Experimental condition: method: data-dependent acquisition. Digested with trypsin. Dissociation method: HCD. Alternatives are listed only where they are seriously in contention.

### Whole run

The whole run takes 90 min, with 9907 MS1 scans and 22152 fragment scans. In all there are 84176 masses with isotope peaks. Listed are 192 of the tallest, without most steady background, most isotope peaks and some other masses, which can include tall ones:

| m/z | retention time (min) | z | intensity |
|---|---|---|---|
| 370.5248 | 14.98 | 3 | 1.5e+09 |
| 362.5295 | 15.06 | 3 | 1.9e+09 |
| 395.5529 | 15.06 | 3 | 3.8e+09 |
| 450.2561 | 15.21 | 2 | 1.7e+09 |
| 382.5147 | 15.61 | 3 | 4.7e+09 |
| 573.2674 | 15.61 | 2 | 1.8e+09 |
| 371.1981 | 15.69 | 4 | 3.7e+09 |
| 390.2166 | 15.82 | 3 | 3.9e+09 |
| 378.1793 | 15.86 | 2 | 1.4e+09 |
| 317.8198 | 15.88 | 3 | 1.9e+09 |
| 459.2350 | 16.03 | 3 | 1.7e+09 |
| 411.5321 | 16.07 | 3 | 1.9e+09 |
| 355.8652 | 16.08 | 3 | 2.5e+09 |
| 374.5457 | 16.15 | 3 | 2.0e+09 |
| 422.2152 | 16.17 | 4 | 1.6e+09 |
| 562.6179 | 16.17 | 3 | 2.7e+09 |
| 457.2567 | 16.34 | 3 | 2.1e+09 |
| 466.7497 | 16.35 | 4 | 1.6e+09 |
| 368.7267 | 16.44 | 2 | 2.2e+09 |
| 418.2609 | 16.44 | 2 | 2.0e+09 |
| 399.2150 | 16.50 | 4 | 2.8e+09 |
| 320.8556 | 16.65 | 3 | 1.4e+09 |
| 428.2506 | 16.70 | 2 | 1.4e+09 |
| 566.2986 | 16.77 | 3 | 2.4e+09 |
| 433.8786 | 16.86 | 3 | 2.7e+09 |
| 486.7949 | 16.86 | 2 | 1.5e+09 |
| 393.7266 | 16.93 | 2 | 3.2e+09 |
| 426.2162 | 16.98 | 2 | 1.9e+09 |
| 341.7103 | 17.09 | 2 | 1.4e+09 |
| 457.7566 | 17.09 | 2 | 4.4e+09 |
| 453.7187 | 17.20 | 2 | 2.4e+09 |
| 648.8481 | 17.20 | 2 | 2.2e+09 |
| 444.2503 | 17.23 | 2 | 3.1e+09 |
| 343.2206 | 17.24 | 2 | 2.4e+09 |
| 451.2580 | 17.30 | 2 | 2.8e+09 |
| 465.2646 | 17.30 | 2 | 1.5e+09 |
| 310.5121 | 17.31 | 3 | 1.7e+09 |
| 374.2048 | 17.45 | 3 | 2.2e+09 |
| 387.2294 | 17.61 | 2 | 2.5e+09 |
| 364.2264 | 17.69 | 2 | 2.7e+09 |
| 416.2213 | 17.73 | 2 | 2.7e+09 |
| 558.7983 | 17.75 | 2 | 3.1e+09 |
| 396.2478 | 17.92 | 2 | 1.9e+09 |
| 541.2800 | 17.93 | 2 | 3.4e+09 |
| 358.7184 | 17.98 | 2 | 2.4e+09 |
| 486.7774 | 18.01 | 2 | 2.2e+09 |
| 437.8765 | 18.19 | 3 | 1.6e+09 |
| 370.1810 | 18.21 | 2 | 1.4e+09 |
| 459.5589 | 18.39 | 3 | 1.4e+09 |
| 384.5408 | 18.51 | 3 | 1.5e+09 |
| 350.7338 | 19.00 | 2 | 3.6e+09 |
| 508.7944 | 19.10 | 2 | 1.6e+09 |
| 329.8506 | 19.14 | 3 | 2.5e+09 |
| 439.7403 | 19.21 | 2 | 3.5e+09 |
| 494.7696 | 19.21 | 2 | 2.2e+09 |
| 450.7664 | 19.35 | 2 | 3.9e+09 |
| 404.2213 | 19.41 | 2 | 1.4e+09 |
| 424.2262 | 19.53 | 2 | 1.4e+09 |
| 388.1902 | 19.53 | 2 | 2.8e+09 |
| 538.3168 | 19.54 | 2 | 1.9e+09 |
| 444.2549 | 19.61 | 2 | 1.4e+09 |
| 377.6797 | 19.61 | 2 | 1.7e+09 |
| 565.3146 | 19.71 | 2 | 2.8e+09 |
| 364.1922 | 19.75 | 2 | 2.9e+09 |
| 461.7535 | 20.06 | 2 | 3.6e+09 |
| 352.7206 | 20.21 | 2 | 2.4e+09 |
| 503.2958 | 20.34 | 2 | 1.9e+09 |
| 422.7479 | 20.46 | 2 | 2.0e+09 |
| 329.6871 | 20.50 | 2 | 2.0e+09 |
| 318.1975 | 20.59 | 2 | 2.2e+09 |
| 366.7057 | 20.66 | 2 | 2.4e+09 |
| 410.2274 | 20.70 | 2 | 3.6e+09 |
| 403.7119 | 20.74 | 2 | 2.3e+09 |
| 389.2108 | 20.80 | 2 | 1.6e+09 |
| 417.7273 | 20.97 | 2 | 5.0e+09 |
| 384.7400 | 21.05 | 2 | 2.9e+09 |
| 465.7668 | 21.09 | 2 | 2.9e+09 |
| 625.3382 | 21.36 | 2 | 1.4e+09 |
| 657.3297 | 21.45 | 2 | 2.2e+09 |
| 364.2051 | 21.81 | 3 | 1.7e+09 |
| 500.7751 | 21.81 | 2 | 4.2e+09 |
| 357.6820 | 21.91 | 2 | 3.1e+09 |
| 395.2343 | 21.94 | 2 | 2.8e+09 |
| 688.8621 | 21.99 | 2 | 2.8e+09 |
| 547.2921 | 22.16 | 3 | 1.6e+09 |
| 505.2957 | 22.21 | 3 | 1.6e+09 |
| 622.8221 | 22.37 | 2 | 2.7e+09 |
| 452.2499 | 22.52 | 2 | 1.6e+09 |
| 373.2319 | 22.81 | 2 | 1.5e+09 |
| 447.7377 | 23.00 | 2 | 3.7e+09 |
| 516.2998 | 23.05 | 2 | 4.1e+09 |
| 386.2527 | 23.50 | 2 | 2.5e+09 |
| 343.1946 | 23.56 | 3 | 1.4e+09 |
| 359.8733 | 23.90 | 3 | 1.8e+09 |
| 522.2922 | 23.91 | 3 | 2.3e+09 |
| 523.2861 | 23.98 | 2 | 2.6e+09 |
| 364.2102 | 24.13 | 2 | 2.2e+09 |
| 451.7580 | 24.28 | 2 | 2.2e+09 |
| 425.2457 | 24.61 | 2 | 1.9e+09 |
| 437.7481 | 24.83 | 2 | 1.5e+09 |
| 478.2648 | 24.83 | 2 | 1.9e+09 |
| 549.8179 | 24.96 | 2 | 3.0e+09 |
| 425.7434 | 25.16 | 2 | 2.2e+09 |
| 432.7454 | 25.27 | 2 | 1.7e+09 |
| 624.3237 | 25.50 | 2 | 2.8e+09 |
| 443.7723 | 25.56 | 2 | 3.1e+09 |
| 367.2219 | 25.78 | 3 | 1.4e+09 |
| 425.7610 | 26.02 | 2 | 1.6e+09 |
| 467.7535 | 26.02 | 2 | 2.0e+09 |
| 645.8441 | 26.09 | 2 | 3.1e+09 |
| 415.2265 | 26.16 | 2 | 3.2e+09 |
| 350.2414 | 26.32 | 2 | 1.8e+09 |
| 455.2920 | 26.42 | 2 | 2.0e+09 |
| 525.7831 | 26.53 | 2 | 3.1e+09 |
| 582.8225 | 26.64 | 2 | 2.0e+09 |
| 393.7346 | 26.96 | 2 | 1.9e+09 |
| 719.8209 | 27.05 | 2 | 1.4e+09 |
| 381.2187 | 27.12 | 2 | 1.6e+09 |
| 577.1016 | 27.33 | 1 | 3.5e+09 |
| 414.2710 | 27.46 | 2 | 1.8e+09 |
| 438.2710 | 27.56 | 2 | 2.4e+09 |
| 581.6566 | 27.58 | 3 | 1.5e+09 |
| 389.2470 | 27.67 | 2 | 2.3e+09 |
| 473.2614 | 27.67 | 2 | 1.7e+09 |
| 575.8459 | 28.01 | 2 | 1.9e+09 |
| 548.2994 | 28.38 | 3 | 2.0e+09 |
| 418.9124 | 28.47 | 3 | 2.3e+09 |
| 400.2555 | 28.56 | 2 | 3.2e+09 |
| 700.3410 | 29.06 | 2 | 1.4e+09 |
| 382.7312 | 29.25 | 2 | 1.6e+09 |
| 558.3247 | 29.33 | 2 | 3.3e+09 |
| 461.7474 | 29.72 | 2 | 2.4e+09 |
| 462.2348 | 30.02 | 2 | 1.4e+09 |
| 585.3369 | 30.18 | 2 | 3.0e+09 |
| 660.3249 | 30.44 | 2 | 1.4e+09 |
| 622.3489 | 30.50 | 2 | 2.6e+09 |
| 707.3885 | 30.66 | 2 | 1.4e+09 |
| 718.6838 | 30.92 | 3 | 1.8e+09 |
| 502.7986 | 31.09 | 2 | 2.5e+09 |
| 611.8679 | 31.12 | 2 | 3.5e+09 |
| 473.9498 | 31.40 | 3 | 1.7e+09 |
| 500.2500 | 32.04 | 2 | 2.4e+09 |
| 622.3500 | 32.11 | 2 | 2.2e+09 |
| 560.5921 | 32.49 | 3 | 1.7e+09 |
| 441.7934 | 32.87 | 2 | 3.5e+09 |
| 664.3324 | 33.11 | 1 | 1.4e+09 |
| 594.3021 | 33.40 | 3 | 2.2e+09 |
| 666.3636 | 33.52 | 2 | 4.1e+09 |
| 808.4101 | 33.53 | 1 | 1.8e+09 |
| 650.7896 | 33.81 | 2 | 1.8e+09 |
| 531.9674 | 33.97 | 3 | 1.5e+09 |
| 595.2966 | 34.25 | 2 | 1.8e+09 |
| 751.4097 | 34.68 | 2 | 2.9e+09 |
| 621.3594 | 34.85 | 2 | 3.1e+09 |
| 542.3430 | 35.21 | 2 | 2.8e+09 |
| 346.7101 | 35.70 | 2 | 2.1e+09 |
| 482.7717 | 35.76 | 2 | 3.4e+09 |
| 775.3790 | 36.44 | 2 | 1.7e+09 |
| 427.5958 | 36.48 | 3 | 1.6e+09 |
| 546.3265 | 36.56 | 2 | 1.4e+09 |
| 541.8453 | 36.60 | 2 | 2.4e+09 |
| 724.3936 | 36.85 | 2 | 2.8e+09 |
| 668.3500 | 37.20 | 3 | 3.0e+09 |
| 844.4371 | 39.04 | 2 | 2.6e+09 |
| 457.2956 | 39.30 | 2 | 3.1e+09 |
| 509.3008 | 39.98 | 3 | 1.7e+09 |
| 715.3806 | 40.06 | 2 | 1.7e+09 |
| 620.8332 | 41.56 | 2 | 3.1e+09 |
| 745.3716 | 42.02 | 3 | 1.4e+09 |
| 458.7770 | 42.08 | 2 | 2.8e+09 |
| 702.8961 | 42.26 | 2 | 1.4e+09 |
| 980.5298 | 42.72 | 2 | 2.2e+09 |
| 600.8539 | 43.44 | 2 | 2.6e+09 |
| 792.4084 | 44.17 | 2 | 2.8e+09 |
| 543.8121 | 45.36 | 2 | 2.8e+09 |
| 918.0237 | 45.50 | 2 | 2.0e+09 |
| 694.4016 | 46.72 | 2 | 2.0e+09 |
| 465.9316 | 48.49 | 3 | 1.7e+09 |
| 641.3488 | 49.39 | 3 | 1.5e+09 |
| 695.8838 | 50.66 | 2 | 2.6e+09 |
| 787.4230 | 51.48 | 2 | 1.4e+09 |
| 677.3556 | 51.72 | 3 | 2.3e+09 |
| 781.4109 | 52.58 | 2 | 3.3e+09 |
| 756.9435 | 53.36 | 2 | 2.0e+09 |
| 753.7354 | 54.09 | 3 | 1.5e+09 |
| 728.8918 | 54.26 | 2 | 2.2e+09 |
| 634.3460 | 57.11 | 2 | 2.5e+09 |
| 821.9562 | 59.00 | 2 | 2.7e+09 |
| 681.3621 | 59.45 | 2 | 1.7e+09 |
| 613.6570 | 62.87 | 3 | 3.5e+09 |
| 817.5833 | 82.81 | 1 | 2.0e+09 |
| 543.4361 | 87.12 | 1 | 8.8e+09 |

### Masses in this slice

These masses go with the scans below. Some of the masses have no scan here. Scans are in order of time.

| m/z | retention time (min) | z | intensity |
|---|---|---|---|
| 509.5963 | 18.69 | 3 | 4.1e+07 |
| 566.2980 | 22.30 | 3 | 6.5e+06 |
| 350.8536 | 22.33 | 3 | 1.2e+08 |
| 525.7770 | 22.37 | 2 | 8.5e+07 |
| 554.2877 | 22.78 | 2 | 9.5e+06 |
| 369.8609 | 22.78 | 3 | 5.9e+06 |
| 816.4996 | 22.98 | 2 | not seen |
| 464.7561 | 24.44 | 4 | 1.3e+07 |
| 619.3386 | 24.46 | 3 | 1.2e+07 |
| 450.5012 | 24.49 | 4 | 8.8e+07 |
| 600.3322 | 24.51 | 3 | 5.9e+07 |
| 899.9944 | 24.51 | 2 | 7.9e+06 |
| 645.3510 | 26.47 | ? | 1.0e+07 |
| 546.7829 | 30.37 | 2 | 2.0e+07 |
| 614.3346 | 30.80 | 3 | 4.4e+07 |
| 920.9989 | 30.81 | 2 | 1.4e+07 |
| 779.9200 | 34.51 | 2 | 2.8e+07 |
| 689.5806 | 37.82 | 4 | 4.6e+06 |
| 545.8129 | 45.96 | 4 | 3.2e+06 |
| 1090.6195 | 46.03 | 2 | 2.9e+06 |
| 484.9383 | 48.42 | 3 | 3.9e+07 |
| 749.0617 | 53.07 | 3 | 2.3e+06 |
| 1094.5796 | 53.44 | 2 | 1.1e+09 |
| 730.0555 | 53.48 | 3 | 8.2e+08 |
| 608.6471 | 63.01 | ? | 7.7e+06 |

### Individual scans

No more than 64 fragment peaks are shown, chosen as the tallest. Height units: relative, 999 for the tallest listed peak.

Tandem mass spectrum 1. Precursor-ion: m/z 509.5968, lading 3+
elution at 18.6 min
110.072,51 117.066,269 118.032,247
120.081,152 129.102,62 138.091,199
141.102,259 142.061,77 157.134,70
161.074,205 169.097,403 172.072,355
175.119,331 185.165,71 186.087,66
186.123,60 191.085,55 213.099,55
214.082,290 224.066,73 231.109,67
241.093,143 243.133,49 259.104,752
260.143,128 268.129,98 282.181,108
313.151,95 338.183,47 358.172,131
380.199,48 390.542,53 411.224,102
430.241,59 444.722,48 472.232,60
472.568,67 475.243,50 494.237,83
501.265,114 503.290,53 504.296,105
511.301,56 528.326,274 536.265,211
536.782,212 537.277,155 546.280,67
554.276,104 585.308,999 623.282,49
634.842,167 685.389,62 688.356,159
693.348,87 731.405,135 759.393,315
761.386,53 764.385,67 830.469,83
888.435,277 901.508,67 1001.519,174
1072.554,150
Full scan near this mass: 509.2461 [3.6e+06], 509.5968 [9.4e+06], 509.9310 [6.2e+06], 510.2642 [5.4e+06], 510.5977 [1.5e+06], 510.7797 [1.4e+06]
First choice: (cam)-SNVPALEAC(cam)PQKR, 0.70
Fragment matches: a1 117.07, int. PA-CO 141.10, int. PA 169.10, y1 175.12, a2 231.11, b2-H2O 241.09, int. LE 243.13, b2 259.10, int. PAL 282.18, b3 358.17, y6++ 380.20, y10+++ 390.54, int. PALE 411.22, y7++ 444.72, y8++ 501.27, y4-NH3 511.30, y4 528.33, y9++ 536.78, y10++ 585.31, y11++ 634.84, y5 688.36, y6 759.39, y7 888.44, y8 1001.52, y9 1072.55

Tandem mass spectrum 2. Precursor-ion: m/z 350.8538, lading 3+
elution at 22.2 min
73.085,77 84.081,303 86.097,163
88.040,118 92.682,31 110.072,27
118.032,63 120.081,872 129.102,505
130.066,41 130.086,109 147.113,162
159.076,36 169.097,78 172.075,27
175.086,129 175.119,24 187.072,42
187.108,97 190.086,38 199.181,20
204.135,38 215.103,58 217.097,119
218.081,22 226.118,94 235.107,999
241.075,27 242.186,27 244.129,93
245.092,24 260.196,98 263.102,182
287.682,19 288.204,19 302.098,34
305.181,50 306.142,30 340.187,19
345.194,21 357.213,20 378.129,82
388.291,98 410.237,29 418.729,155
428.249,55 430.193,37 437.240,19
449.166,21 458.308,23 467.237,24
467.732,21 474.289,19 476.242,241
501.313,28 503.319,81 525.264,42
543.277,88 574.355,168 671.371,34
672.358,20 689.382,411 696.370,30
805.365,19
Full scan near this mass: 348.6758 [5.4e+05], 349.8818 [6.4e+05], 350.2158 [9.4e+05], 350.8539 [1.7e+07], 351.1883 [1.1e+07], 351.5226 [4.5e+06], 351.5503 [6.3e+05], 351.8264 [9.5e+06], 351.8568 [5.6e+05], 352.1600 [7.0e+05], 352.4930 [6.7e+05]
First choice: VDFDADKLK, 0.99
Fragment matches: Imm-K-NH3 84.08, Imm-L/I 86.10, Imm-D 88.04, Imm-F 120.08, y1-H2O 129.10, y1-NH3 130.09, y1 147.11, int. DA-CO 159.08, int. DA 187.07, a2 187.11, b2 215.10, int. DF-CO 235.11, y2-H2O 242.19, int. DK 244.13, y2 260.20, int. DF 263.10, y5++ 287.68, int. DAD 302.10, y6++ 345.19, int. DKL 357.21, int. DFD 378.13, y3 388.29, y7++ 418.73, int. ADKL 428.25, int. DADK 430.19, int. DFDA 449.17, y8-H2O++ 467.24, y8-NH3++ 467.73, y8++ 476.24, y4 503.32, y5 574.36, y6-H2O 671.37, y6-NH3 672.36, y6 689.38

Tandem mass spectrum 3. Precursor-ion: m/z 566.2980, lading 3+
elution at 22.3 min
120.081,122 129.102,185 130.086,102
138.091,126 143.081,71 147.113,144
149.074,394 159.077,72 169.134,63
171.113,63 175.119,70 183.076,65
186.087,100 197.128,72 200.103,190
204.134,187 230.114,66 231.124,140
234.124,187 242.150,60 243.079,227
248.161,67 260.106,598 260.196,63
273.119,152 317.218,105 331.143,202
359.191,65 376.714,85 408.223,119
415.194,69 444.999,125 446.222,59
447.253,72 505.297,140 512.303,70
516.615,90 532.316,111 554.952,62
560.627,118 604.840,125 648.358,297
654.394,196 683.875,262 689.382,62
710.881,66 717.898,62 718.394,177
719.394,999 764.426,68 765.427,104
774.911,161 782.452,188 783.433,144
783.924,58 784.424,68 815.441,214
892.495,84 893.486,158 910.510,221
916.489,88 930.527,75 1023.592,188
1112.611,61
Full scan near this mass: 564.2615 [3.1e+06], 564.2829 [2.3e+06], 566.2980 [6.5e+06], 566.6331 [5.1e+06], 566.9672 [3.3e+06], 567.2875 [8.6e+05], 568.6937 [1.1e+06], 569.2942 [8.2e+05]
First choice: MQAASGQLQQSH(cam)LLK, 0.70
Fragment matches: y1-H2O 129.10, y1-NH3 130.09, int. AA 143.08, y1 147.11, int. AS 159.08, int. GQ 186.09, int. QA 200.10, int. AAS 230.11, int. QL 242.15, b2-NH3 243.08, b2 260.11, y2 260.20, int. SGQ 273.12, b3 331.14, y8++ 512.30, parent-NH3+++ 560.63, y10++ 604.84, y11++ 648.36, y5 654.39, y12++ 683.88, y13-NH3++ 710.88, y13++ 719.39, y6-NH3 765.43, y14-NH3++ 774.91, y6 782.45, y7-H2O 892.50, y7-NH3 893.49, y7 910.51, y8 1023.59

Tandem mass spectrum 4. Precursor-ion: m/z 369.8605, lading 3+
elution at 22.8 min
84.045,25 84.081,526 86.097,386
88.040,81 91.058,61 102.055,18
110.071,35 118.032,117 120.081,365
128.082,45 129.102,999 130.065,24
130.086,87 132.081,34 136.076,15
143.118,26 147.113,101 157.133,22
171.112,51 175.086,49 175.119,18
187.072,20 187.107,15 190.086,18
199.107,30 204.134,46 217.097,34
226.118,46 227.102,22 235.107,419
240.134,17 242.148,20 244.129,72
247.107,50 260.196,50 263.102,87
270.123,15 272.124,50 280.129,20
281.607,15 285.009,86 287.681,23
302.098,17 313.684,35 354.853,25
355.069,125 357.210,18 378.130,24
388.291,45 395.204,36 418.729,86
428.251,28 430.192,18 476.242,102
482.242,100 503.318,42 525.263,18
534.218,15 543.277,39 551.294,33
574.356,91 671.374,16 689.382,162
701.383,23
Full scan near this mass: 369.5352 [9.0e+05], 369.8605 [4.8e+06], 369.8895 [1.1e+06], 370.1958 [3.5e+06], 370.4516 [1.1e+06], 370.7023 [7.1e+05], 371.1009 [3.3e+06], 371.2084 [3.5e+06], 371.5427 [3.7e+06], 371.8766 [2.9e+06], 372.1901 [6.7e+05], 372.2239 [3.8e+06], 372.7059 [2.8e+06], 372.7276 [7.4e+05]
Against scan 2, this peptide measures about 57.02 Da heavier. Shared peaks include scan 2's y2, y3, y4, y5, y5++, y6, y7++ and y8++. Moved by the same mass: scan 2's b2 to 272.12.
First choice: (cam)-VDFDADKLK, 0.85
Fragment matches: Imm-K-NH3 84.08, Imm-L/I 86.10, Imm-D 88.04, Imm-F 120.08, a1 129.10, y1-NH3 130.09, y1 147.11, int. DA 187.07, int. DF-CO 235.11, a2 244.13, y2 260.20, int. DF 263.10, b2 272.12, y5++ 287.68, int. DAD 302.10, int. DKL 357.21, int. DFD 378.13, y3 388.29, y7++ 418.73, int. ADKL 428.25, int. DADK 430.19, y8++ 476.24, y4 503.32, b4 534.22, y5 574.36, y6-H2O 671.37, y6 689.38

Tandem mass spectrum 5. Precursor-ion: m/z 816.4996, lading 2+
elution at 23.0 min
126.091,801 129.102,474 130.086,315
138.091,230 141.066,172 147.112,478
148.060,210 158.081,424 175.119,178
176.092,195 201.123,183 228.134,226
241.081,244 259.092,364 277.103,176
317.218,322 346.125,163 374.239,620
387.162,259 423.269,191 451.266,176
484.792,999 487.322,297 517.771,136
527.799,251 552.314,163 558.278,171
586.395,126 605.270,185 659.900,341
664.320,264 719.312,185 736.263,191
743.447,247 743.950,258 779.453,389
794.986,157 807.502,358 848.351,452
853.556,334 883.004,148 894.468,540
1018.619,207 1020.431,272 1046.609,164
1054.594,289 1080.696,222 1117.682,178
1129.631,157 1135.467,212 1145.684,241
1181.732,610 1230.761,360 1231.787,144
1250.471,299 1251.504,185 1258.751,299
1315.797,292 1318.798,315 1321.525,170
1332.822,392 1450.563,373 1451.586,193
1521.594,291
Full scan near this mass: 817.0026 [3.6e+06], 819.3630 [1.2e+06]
First choice: VTIHTARPGIVIGK(ac)K, 0.90
Fragment matches: Imm-K(ac)-NH3 126.09, y1-H2O 129.10, y1-NH3 130.09, y1 147.11, b2 201.12, y2 317.22, y3 374.24, a4 423.27, b4 451.27, y4 487.32, b5 552.31, y5 586.40, y12++ 659.90, b14++ 743.45, b14++ isotope 743.95, b7 779.45, parent-H2O++ 807.50, y8 853.56, a10 1018.62, b10 1046.61, y10 1080.70, a11 1117.68, b11 1145.68, y11 1181.73, a12 1230.76, b12 1258.75, b13 1315.80, y12 1318.80

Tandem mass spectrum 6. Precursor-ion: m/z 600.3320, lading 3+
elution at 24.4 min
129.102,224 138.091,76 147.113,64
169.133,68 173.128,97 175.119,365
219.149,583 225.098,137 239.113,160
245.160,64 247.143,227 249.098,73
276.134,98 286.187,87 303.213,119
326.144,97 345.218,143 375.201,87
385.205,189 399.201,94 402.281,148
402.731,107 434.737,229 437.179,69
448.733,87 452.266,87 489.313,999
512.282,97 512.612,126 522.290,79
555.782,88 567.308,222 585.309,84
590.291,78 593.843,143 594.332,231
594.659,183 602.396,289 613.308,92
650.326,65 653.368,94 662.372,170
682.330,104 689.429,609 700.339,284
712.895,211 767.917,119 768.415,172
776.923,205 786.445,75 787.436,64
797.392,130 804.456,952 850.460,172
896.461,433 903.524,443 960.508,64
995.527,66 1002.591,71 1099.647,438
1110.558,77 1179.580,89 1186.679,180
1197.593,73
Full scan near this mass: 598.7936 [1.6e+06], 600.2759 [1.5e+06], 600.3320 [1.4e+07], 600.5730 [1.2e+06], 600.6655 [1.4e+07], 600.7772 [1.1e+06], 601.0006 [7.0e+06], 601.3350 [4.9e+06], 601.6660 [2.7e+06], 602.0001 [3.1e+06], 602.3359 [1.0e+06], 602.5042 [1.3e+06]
First choice: VFQTHSPVVDSISVKR, 0.99
Fragment matches: y1 175.12, a2 219.15, int. HS 225.10, int. TH 239.11, y4++ 245.16, b2 247.14, int. FQ 276.13, y2-NH3 286.19, y2 303.21, int. THS 326.14, y6++ 345.22, b3 375.20, b7++ 399.20, y3 402.28, y7++ 402.73, b8++ 448.73, y8++ 452.27, y4 489.31, b10++ 555.78, y15+++ 567.31, a5 585.31, b11-H2O++ 590.29, y11++ 593.84, parent-H2O+++ 594.33, parent-NH3+++ 594.66, y5 602.40, b5 613.31, y12-H2O++ 653.37, y12++ 662.37, b6-H2O 682.33, y6 689.43, b6 700.34, y13++ 712.90, y14-H2O++ 767.92, y14-NH3++ 768.42, y14++ 776.92, y7-H2O 786.45, y7-NH3 787.44, b7 797.39, y7 804.46, y15++ 850.46, b8 896.46, y8 903.52, b9 995.53, y9 1002.59, y10 1099.65, b10 1110.56, b11-H2O 1179.58, y11 1186.68, b11 1197.59

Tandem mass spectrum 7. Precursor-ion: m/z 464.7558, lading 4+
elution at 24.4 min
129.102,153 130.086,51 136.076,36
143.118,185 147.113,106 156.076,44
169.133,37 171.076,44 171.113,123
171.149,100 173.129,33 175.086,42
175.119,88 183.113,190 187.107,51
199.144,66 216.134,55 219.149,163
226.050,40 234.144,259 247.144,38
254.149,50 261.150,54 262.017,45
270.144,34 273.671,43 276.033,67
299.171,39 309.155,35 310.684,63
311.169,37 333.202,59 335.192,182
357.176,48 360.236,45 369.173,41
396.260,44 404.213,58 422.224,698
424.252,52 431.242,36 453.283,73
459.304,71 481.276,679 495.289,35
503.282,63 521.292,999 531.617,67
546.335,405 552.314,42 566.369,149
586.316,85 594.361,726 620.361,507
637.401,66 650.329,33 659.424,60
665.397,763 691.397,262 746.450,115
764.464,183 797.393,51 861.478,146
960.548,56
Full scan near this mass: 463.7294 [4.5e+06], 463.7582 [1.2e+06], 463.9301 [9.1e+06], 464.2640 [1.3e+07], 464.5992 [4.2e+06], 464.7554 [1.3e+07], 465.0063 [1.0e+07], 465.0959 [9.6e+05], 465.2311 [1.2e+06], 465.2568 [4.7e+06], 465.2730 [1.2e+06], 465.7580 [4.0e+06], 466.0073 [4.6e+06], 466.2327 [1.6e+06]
Compared with scan 6, this peptide measures about 57.02 Da heavier. Recurring here: that scan's b2, b7 and y1. Shifted by that mass, divided by the ion's charge: scan 6's y2 to 360.24, y3 to 459.30, y4 to 546.34, y4++ to 273.67, y5 to 659.42.
First choice: VFQTHSPVVDSISVK(cam)R, 0.90
Fragment matches: y1 175.12, a2 219.15, b2 247.14, y4++ 273.67, y2 360.24, y7++ 431.24, y3 459.30, y4 546.34, y15+++ 586.32, y5 659.42, y6 746.45, b7 797.39, y7 861.48, y8 960.55

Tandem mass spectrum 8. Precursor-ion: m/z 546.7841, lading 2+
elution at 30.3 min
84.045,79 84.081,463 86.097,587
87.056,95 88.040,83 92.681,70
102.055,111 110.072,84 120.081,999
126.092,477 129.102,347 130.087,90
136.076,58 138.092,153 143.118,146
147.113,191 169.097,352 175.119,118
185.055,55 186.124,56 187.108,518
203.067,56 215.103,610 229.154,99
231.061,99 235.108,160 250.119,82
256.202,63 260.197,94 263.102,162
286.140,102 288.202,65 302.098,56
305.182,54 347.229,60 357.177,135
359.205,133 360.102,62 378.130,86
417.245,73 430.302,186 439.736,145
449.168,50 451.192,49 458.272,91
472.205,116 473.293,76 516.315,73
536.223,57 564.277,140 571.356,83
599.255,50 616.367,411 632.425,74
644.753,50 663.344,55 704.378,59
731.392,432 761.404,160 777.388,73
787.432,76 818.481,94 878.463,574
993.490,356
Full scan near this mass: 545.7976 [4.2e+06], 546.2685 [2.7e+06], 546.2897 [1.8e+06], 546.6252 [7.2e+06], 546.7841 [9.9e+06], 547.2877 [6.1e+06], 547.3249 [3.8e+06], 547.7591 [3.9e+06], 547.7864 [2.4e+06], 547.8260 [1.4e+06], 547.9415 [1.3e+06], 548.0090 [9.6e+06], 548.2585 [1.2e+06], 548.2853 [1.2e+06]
Relative to scan 2, this peptide measures about 42.01 Da heavier. Shared peaks include scan 2's b2, y1 and y2. Shifted by that mass, divided by the ion's charge: that scan's y3 to 430.30, y5 to 616.37, y6 to 731.39, y7++ to 439.74.
First choice: VDFDADK(ac)LK, 0.90
Fragment matches: Imm-K-NH3 84.08, Imm-L/I 86.10, Imm-D 88.04, Imm-F 120.08, Imm-K(ac)-NH3 126.09, y1-H2O 129.10, y1-NH3 130.09, Imm-K(ac) 143.12, y1 147.11, a2 187.11, b2 215.10, int. DF-CO 235.11, y2 260.20, int. DF 263.10, int. DK(ac) 286.14, int. DAD 302.10, int. ADK(ac) 357.18, int. DFD 378.13, y3 430.30, y7++ 439.74, int. DFDA 449.17, int. DADK(ac) 472.21, y5 616.37, y6 731.39, y7 878.46, y8 993.49

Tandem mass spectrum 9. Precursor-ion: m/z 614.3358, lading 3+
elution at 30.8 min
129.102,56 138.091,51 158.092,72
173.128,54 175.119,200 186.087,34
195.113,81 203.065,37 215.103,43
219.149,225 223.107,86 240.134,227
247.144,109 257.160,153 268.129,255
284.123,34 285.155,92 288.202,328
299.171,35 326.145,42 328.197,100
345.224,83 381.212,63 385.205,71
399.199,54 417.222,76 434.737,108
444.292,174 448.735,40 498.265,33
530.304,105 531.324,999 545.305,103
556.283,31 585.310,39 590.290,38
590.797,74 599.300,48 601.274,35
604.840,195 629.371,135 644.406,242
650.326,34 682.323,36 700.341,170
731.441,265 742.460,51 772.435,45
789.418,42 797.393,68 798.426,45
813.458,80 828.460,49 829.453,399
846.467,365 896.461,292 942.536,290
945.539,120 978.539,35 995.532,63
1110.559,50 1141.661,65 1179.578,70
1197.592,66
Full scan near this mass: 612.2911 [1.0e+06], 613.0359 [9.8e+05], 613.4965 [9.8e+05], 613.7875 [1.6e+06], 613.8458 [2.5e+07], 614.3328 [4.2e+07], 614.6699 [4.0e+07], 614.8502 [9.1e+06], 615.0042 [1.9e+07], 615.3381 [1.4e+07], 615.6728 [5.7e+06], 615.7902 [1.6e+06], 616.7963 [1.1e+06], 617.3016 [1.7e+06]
Against scan 7, this peptide measures about 15.01 Da lighter. Shared peaks include that scan's b2, b7 and y1. Shifted by that mass: that scan's y2 to 345.22, y3 to 444.29, y4 to 531.32, y5 to 644.41, y6 to 731.44.
First choice: VFQTHSPVVDSISVK(ac)R, 0.90
Fragment matches: y1-NH3 158.09, y1 175.12, int. DS 203.07, int. VD 215.10, a2 219.15, b2 247.14, y4-H2O++ 257.16, int. THS 326.15, y2-NH3 328.20, y2 345.22, b7++ 399.20, y3 444.29, b8++ 448.74, b9++ 498.27, y4 531.32, b11-H2O++ 590.29, b11++ 599.30, y5 644.41, b6-H2O 682.32, b6 700.34, y6 731.44, y14-NH3++ 789.42, b7 797.39, y7-H2O 828.46, y7 846.47, b8 896.46, y8 945.54, b9 995.53, b10 1110.56, y10 1141.66, b11-H2O 1179.58, b11 1197.59

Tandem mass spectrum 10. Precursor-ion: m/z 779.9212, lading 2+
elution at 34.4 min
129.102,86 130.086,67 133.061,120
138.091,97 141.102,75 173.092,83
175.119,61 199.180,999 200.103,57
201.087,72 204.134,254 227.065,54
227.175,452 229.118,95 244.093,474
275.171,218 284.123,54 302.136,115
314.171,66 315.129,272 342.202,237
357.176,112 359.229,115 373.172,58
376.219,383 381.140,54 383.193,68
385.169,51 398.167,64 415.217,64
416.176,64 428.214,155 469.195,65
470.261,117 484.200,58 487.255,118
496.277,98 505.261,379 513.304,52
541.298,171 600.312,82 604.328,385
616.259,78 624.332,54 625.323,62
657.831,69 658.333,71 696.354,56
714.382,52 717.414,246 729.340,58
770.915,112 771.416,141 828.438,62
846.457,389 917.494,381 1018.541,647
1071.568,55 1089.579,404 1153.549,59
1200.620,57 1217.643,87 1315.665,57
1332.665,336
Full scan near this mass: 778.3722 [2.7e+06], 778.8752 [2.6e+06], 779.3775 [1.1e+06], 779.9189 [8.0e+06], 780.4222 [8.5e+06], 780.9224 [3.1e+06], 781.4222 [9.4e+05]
First choice: unassigned

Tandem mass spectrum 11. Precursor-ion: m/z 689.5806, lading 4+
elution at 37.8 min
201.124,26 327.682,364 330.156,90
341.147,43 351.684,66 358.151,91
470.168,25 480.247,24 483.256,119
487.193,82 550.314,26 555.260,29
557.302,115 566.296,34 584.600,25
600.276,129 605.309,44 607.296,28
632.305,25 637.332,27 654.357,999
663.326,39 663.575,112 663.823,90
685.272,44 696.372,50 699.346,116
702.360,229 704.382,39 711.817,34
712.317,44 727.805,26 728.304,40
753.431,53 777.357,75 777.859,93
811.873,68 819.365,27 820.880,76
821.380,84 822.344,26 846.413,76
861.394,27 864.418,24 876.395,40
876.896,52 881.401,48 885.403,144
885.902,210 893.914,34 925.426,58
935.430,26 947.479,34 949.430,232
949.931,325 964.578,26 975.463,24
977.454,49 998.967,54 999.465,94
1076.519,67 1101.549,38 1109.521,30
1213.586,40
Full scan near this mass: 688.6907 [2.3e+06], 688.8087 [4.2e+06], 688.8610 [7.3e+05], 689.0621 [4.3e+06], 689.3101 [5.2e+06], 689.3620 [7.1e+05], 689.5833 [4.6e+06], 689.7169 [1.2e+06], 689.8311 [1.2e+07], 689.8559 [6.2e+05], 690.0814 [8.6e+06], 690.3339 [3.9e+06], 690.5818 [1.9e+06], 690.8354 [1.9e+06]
First choice: FSHSEGLDLYLAPDSEILETVSGEM(ox), 0.45
Fragment matches: y8 881.40, b20++ 1109.52

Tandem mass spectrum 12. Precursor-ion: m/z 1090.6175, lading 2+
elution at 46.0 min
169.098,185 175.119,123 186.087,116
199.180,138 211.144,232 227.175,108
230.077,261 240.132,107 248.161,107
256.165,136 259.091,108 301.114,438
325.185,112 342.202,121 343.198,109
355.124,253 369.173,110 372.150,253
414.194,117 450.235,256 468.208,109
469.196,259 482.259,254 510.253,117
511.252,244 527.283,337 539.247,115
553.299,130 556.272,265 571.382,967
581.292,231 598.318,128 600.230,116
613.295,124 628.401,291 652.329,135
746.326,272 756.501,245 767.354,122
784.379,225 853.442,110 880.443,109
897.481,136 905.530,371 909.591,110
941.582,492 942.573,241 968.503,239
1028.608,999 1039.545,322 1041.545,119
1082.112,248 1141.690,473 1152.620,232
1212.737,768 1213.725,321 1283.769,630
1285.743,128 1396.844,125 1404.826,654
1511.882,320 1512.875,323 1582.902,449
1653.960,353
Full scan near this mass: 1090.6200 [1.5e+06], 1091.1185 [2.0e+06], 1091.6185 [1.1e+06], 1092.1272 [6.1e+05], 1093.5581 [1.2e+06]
First choice: LLDNAAADLAAISGQK(cam)PLITK, 0.75
Fragment matches: int. NA 186.09, a2 199.18, int. PL 211.14, b2 227.18, int. DN 230.08, y2 248.16, int. LAA 256.17, int. DNA 301.11, b3 342.20, int. AAIS 343.20, int. DNAA 372.15, b5-NH3 510.25, b5 527.28, y5 571.38, b6-NH3 581.29, b6 598.32, b7-NH3 652.33, y6 756.50, b8-NH3 767.35, b8 784.38, b9-NH3 880.44, b9 897.48, y8 941.58, b10 968.50, y9 1028.61, b11 1039.55, parent-NH3++ 1082.11, y10 1141.69, b12 1152.62, y11 1212.74, y12 1283.77, y13 1396.84, y14 1511.88, y14 isotope 1512.88, y15 1582.90, y16 1653.96

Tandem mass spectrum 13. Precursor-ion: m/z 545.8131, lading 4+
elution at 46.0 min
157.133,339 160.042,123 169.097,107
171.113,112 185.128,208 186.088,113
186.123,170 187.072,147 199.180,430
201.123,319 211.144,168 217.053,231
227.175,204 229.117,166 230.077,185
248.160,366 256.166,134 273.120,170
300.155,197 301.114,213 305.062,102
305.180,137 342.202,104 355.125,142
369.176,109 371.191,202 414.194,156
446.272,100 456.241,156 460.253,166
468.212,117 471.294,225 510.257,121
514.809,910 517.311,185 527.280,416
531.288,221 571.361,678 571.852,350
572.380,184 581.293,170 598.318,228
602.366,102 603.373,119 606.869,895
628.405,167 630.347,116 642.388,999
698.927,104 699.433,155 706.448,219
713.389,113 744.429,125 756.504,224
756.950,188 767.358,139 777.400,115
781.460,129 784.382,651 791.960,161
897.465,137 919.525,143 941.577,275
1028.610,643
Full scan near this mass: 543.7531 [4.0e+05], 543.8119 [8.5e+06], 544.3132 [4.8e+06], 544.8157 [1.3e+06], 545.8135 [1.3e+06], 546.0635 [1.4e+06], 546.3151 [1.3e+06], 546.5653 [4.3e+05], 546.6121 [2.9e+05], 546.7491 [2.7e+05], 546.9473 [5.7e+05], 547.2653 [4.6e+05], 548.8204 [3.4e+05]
First choice: LLDNAAADLAAISGQK(cam)PLITK, 0.25; or LLDNAAADLAAISGQKPLITK(cam), 0.20
Fragment matches, taking the likeliest candidate: int. LA-CO 157.13, int. LA 185.13, int. NA 186.09, int. AD 187.07, a2 199.18, int. IS 201.12, int. PL 211.14, b2 227.18, int. LD 229.12, int. DN 230.08, y2 248.16, int. LAA 256.17, int. SGQ 273.12, int. ADL 300.16, int. DNA 301.11, b3 342.20, int. AADL 371.19, b4 456.24, y8++ 471.29, b5-NH3 510.26, y9++ 514.81, b5 527.28, b6-NH3 581.29, b6 598.32, y11++ 606.87, y12++ 642.39, y13++ 698.93, y13++ isotope 699.43, y6 756.50, b8-NH3 767.36, b8 784.38, y15++ 791.96, b9 897.47, y8 941.58, y9 1028.61

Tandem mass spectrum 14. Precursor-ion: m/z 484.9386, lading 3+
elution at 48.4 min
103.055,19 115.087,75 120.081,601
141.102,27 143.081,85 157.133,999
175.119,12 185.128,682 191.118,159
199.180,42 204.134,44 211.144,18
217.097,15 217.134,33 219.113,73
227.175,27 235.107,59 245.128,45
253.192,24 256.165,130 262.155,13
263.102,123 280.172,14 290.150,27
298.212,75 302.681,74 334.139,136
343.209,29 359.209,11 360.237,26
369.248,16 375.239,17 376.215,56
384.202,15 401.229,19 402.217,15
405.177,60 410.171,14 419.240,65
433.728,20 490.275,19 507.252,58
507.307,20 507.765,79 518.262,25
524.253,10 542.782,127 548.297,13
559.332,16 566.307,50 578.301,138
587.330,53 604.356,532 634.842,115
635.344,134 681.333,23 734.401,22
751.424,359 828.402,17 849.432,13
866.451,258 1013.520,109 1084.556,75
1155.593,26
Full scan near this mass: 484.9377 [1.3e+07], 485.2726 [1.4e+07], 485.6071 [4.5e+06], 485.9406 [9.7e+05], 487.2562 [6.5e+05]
First choice: no confident match

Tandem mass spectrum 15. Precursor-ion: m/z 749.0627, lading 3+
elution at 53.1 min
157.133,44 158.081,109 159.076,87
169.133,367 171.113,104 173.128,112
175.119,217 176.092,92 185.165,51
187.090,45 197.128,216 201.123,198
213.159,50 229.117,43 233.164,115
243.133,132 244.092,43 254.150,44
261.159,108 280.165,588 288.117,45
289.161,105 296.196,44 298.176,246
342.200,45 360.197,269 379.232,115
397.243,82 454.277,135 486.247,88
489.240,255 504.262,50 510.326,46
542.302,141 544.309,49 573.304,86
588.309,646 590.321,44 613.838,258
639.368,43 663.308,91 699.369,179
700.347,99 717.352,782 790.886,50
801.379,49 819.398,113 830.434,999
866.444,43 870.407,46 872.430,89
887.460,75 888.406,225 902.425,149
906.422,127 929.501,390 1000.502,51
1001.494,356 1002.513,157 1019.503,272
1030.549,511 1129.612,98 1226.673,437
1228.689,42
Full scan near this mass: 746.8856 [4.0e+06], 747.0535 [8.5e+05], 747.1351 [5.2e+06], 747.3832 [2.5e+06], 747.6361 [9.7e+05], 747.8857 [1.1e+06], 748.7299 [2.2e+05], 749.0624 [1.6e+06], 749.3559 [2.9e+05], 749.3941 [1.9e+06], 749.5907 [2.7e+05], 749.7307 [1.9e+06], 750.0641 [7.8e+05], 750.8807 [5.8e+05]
First choice: IFTE(cam)DGVSIPVTVIEVEANR, 0.35; or IFTED(cam)GVSIPVTVIEVEANR, 0.30; or (cam)-IFTEDGVSIPVTVIEVEANR, 0.05
Fragment matches, taking the likeliest candidate: int. PV-CO 169.13, int. SI-CO 173.13, y1 175.12, int. VI-CO 185.17, int. PV 197.13, int. SI 201.12, int. VI 213.16, int. EV 229.12, a2 233.16, int. IE 243.13, b2 261.16, int. SIP-H2O 280.17, int. TE(cam) 288.12, y2 289.16, int. SIP 298.18, int. VIE 342.20, y3 360.20, int. VSIP 397.24, y4 489.24, int. PVTVI 510.33, y5 588.31, y11++ 613.84, int. PVTVIE 639.37, y6 717.35, b7-H2O 801.38, y7 830.43, b8-H2O 888.41, b8 906.42, y8 929.50, b9-H2O 1001.49, b9 1019.50, y9 1030.55, y10 1129.61, y11 1226.67

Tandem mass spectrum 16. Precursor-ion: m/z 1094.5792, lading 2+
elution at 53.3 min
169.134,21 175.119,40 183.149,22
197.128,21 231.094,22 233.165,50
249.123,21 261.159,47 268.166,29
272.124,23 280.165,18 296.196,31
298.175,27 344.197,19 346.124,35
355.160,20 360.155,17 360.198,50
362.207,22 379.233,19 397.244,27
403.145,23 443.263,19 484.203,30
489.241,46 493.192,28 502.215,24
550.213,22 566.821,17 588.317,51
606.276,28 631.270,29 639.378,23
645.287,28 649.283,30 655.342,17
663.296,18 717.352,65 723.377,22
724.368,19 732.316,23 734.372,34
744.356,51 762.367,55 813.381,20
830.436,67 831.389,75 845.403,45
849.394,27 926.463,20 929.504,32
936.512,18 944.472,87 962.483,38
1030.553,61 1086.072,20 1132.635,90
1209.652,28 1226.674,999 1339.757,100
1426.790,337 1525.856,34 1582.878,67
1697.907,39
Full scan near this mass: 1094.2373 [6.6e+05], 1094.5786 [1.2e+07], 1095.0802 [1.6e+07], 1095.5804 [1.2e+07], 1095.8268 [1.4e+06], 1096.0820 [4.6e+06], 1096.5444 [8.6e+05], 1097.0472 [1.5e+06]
First choice: IFTEDGVSIPVTVIEVEANR, 0.99
Fragment matches: int. PV-CO 169.13, y1 175.12, int. PV 197.13, a2 233.17, int. FT 249.12, b2 261.16, int. DGV 272.12, int. SIP-H2O 280.17, int. SIP 298.18, b3-H2O 344.20, int. TED 346.12, y3 360.20, b3 362.21, int. VSIP 397.24, int. TEDG 403.15, y4 489.24, int. FTED 493.19, b5 606.28, b6-H2O 645.29, b6 663.30, y6 717.35, a7 734.37, b7-H2O 744.36, b7 762.37, y7 830.44, b8-H2O 831.39, b8 849.39, y8 929.50, b9-H2O 944.47, b9 962.48, y9 1030.55, parent-NH3++ 1086.07, y11-NH3 1209.65, y11 1226.67, y12 1339.76, y13 1426.79, y14 1525.86, y15 1582.88, y16 1697.91

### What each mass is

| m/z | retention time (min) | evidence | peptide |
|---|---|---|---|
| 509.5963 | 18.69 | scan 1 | (cam)-SNVPALEAC(cam)PQKR (uncertain) |
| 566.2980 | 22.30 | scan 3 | MQAASGQLQQSH(cam)LLK (uncertain) |
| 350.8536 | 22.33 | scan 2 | VDFDADKLK |
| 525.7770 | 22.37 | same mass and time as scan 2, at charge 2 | VDFDADKLK |
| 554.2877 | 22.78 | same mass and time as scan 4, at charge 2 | (cam)-VDFDADKLK |
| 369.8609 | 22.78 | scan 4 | (cam)-VDFDADKLK |
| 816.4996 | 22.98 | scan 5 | VTIHTARPGIVIGK(ac)K |
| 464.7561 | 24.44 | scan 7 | VFQTHSPVVDSISVK(cam)R |
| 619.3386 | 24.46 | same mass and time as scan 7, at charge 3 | VFQTHSPVVDSISVK(cam)R |
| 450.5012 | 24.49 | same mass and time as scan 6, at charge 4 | VFQTHSPVVDSISVKR |
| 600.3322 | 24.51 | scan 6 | VFQTHSPVVDSISVKR |
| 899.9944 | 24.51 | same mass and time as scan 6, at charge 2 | VFQTHSPVVDSISVKR |
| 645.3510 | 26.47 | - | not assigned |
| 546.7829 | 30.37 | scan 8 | VDFDADK(ac)LK |
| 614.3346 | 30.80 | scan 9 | VFQTHSPVVDSISVK(ac)R |
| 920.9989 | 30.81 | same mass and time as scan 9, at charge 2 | VFQTHSPVVDSISVK(ac)R |
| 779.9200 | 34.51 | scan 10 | not assigned |
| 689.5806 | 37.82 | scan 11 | FSHSEGLDLYLAPDSEILETVSGEM(ox) (only a guess) |
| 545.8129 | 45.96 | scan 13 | LLDNAAADLAAISGQK(cam)PLITK (only a guess) |
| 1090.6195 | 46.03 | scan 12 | LLDNAAADLAAISGQK(cam)PLITK (uncertain) |
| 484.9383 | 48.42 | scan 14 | not assigned |
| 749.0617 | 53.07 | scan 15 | IFTE(cam)DGVSIPVTVIEVEANR (only a guess) |
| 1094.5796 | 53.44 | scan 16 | IFTEDGVSIPVTVIEVEANR |
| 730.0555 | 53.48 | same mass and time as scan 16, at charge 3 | IFTEDGVSIPVTVIEVEANR |
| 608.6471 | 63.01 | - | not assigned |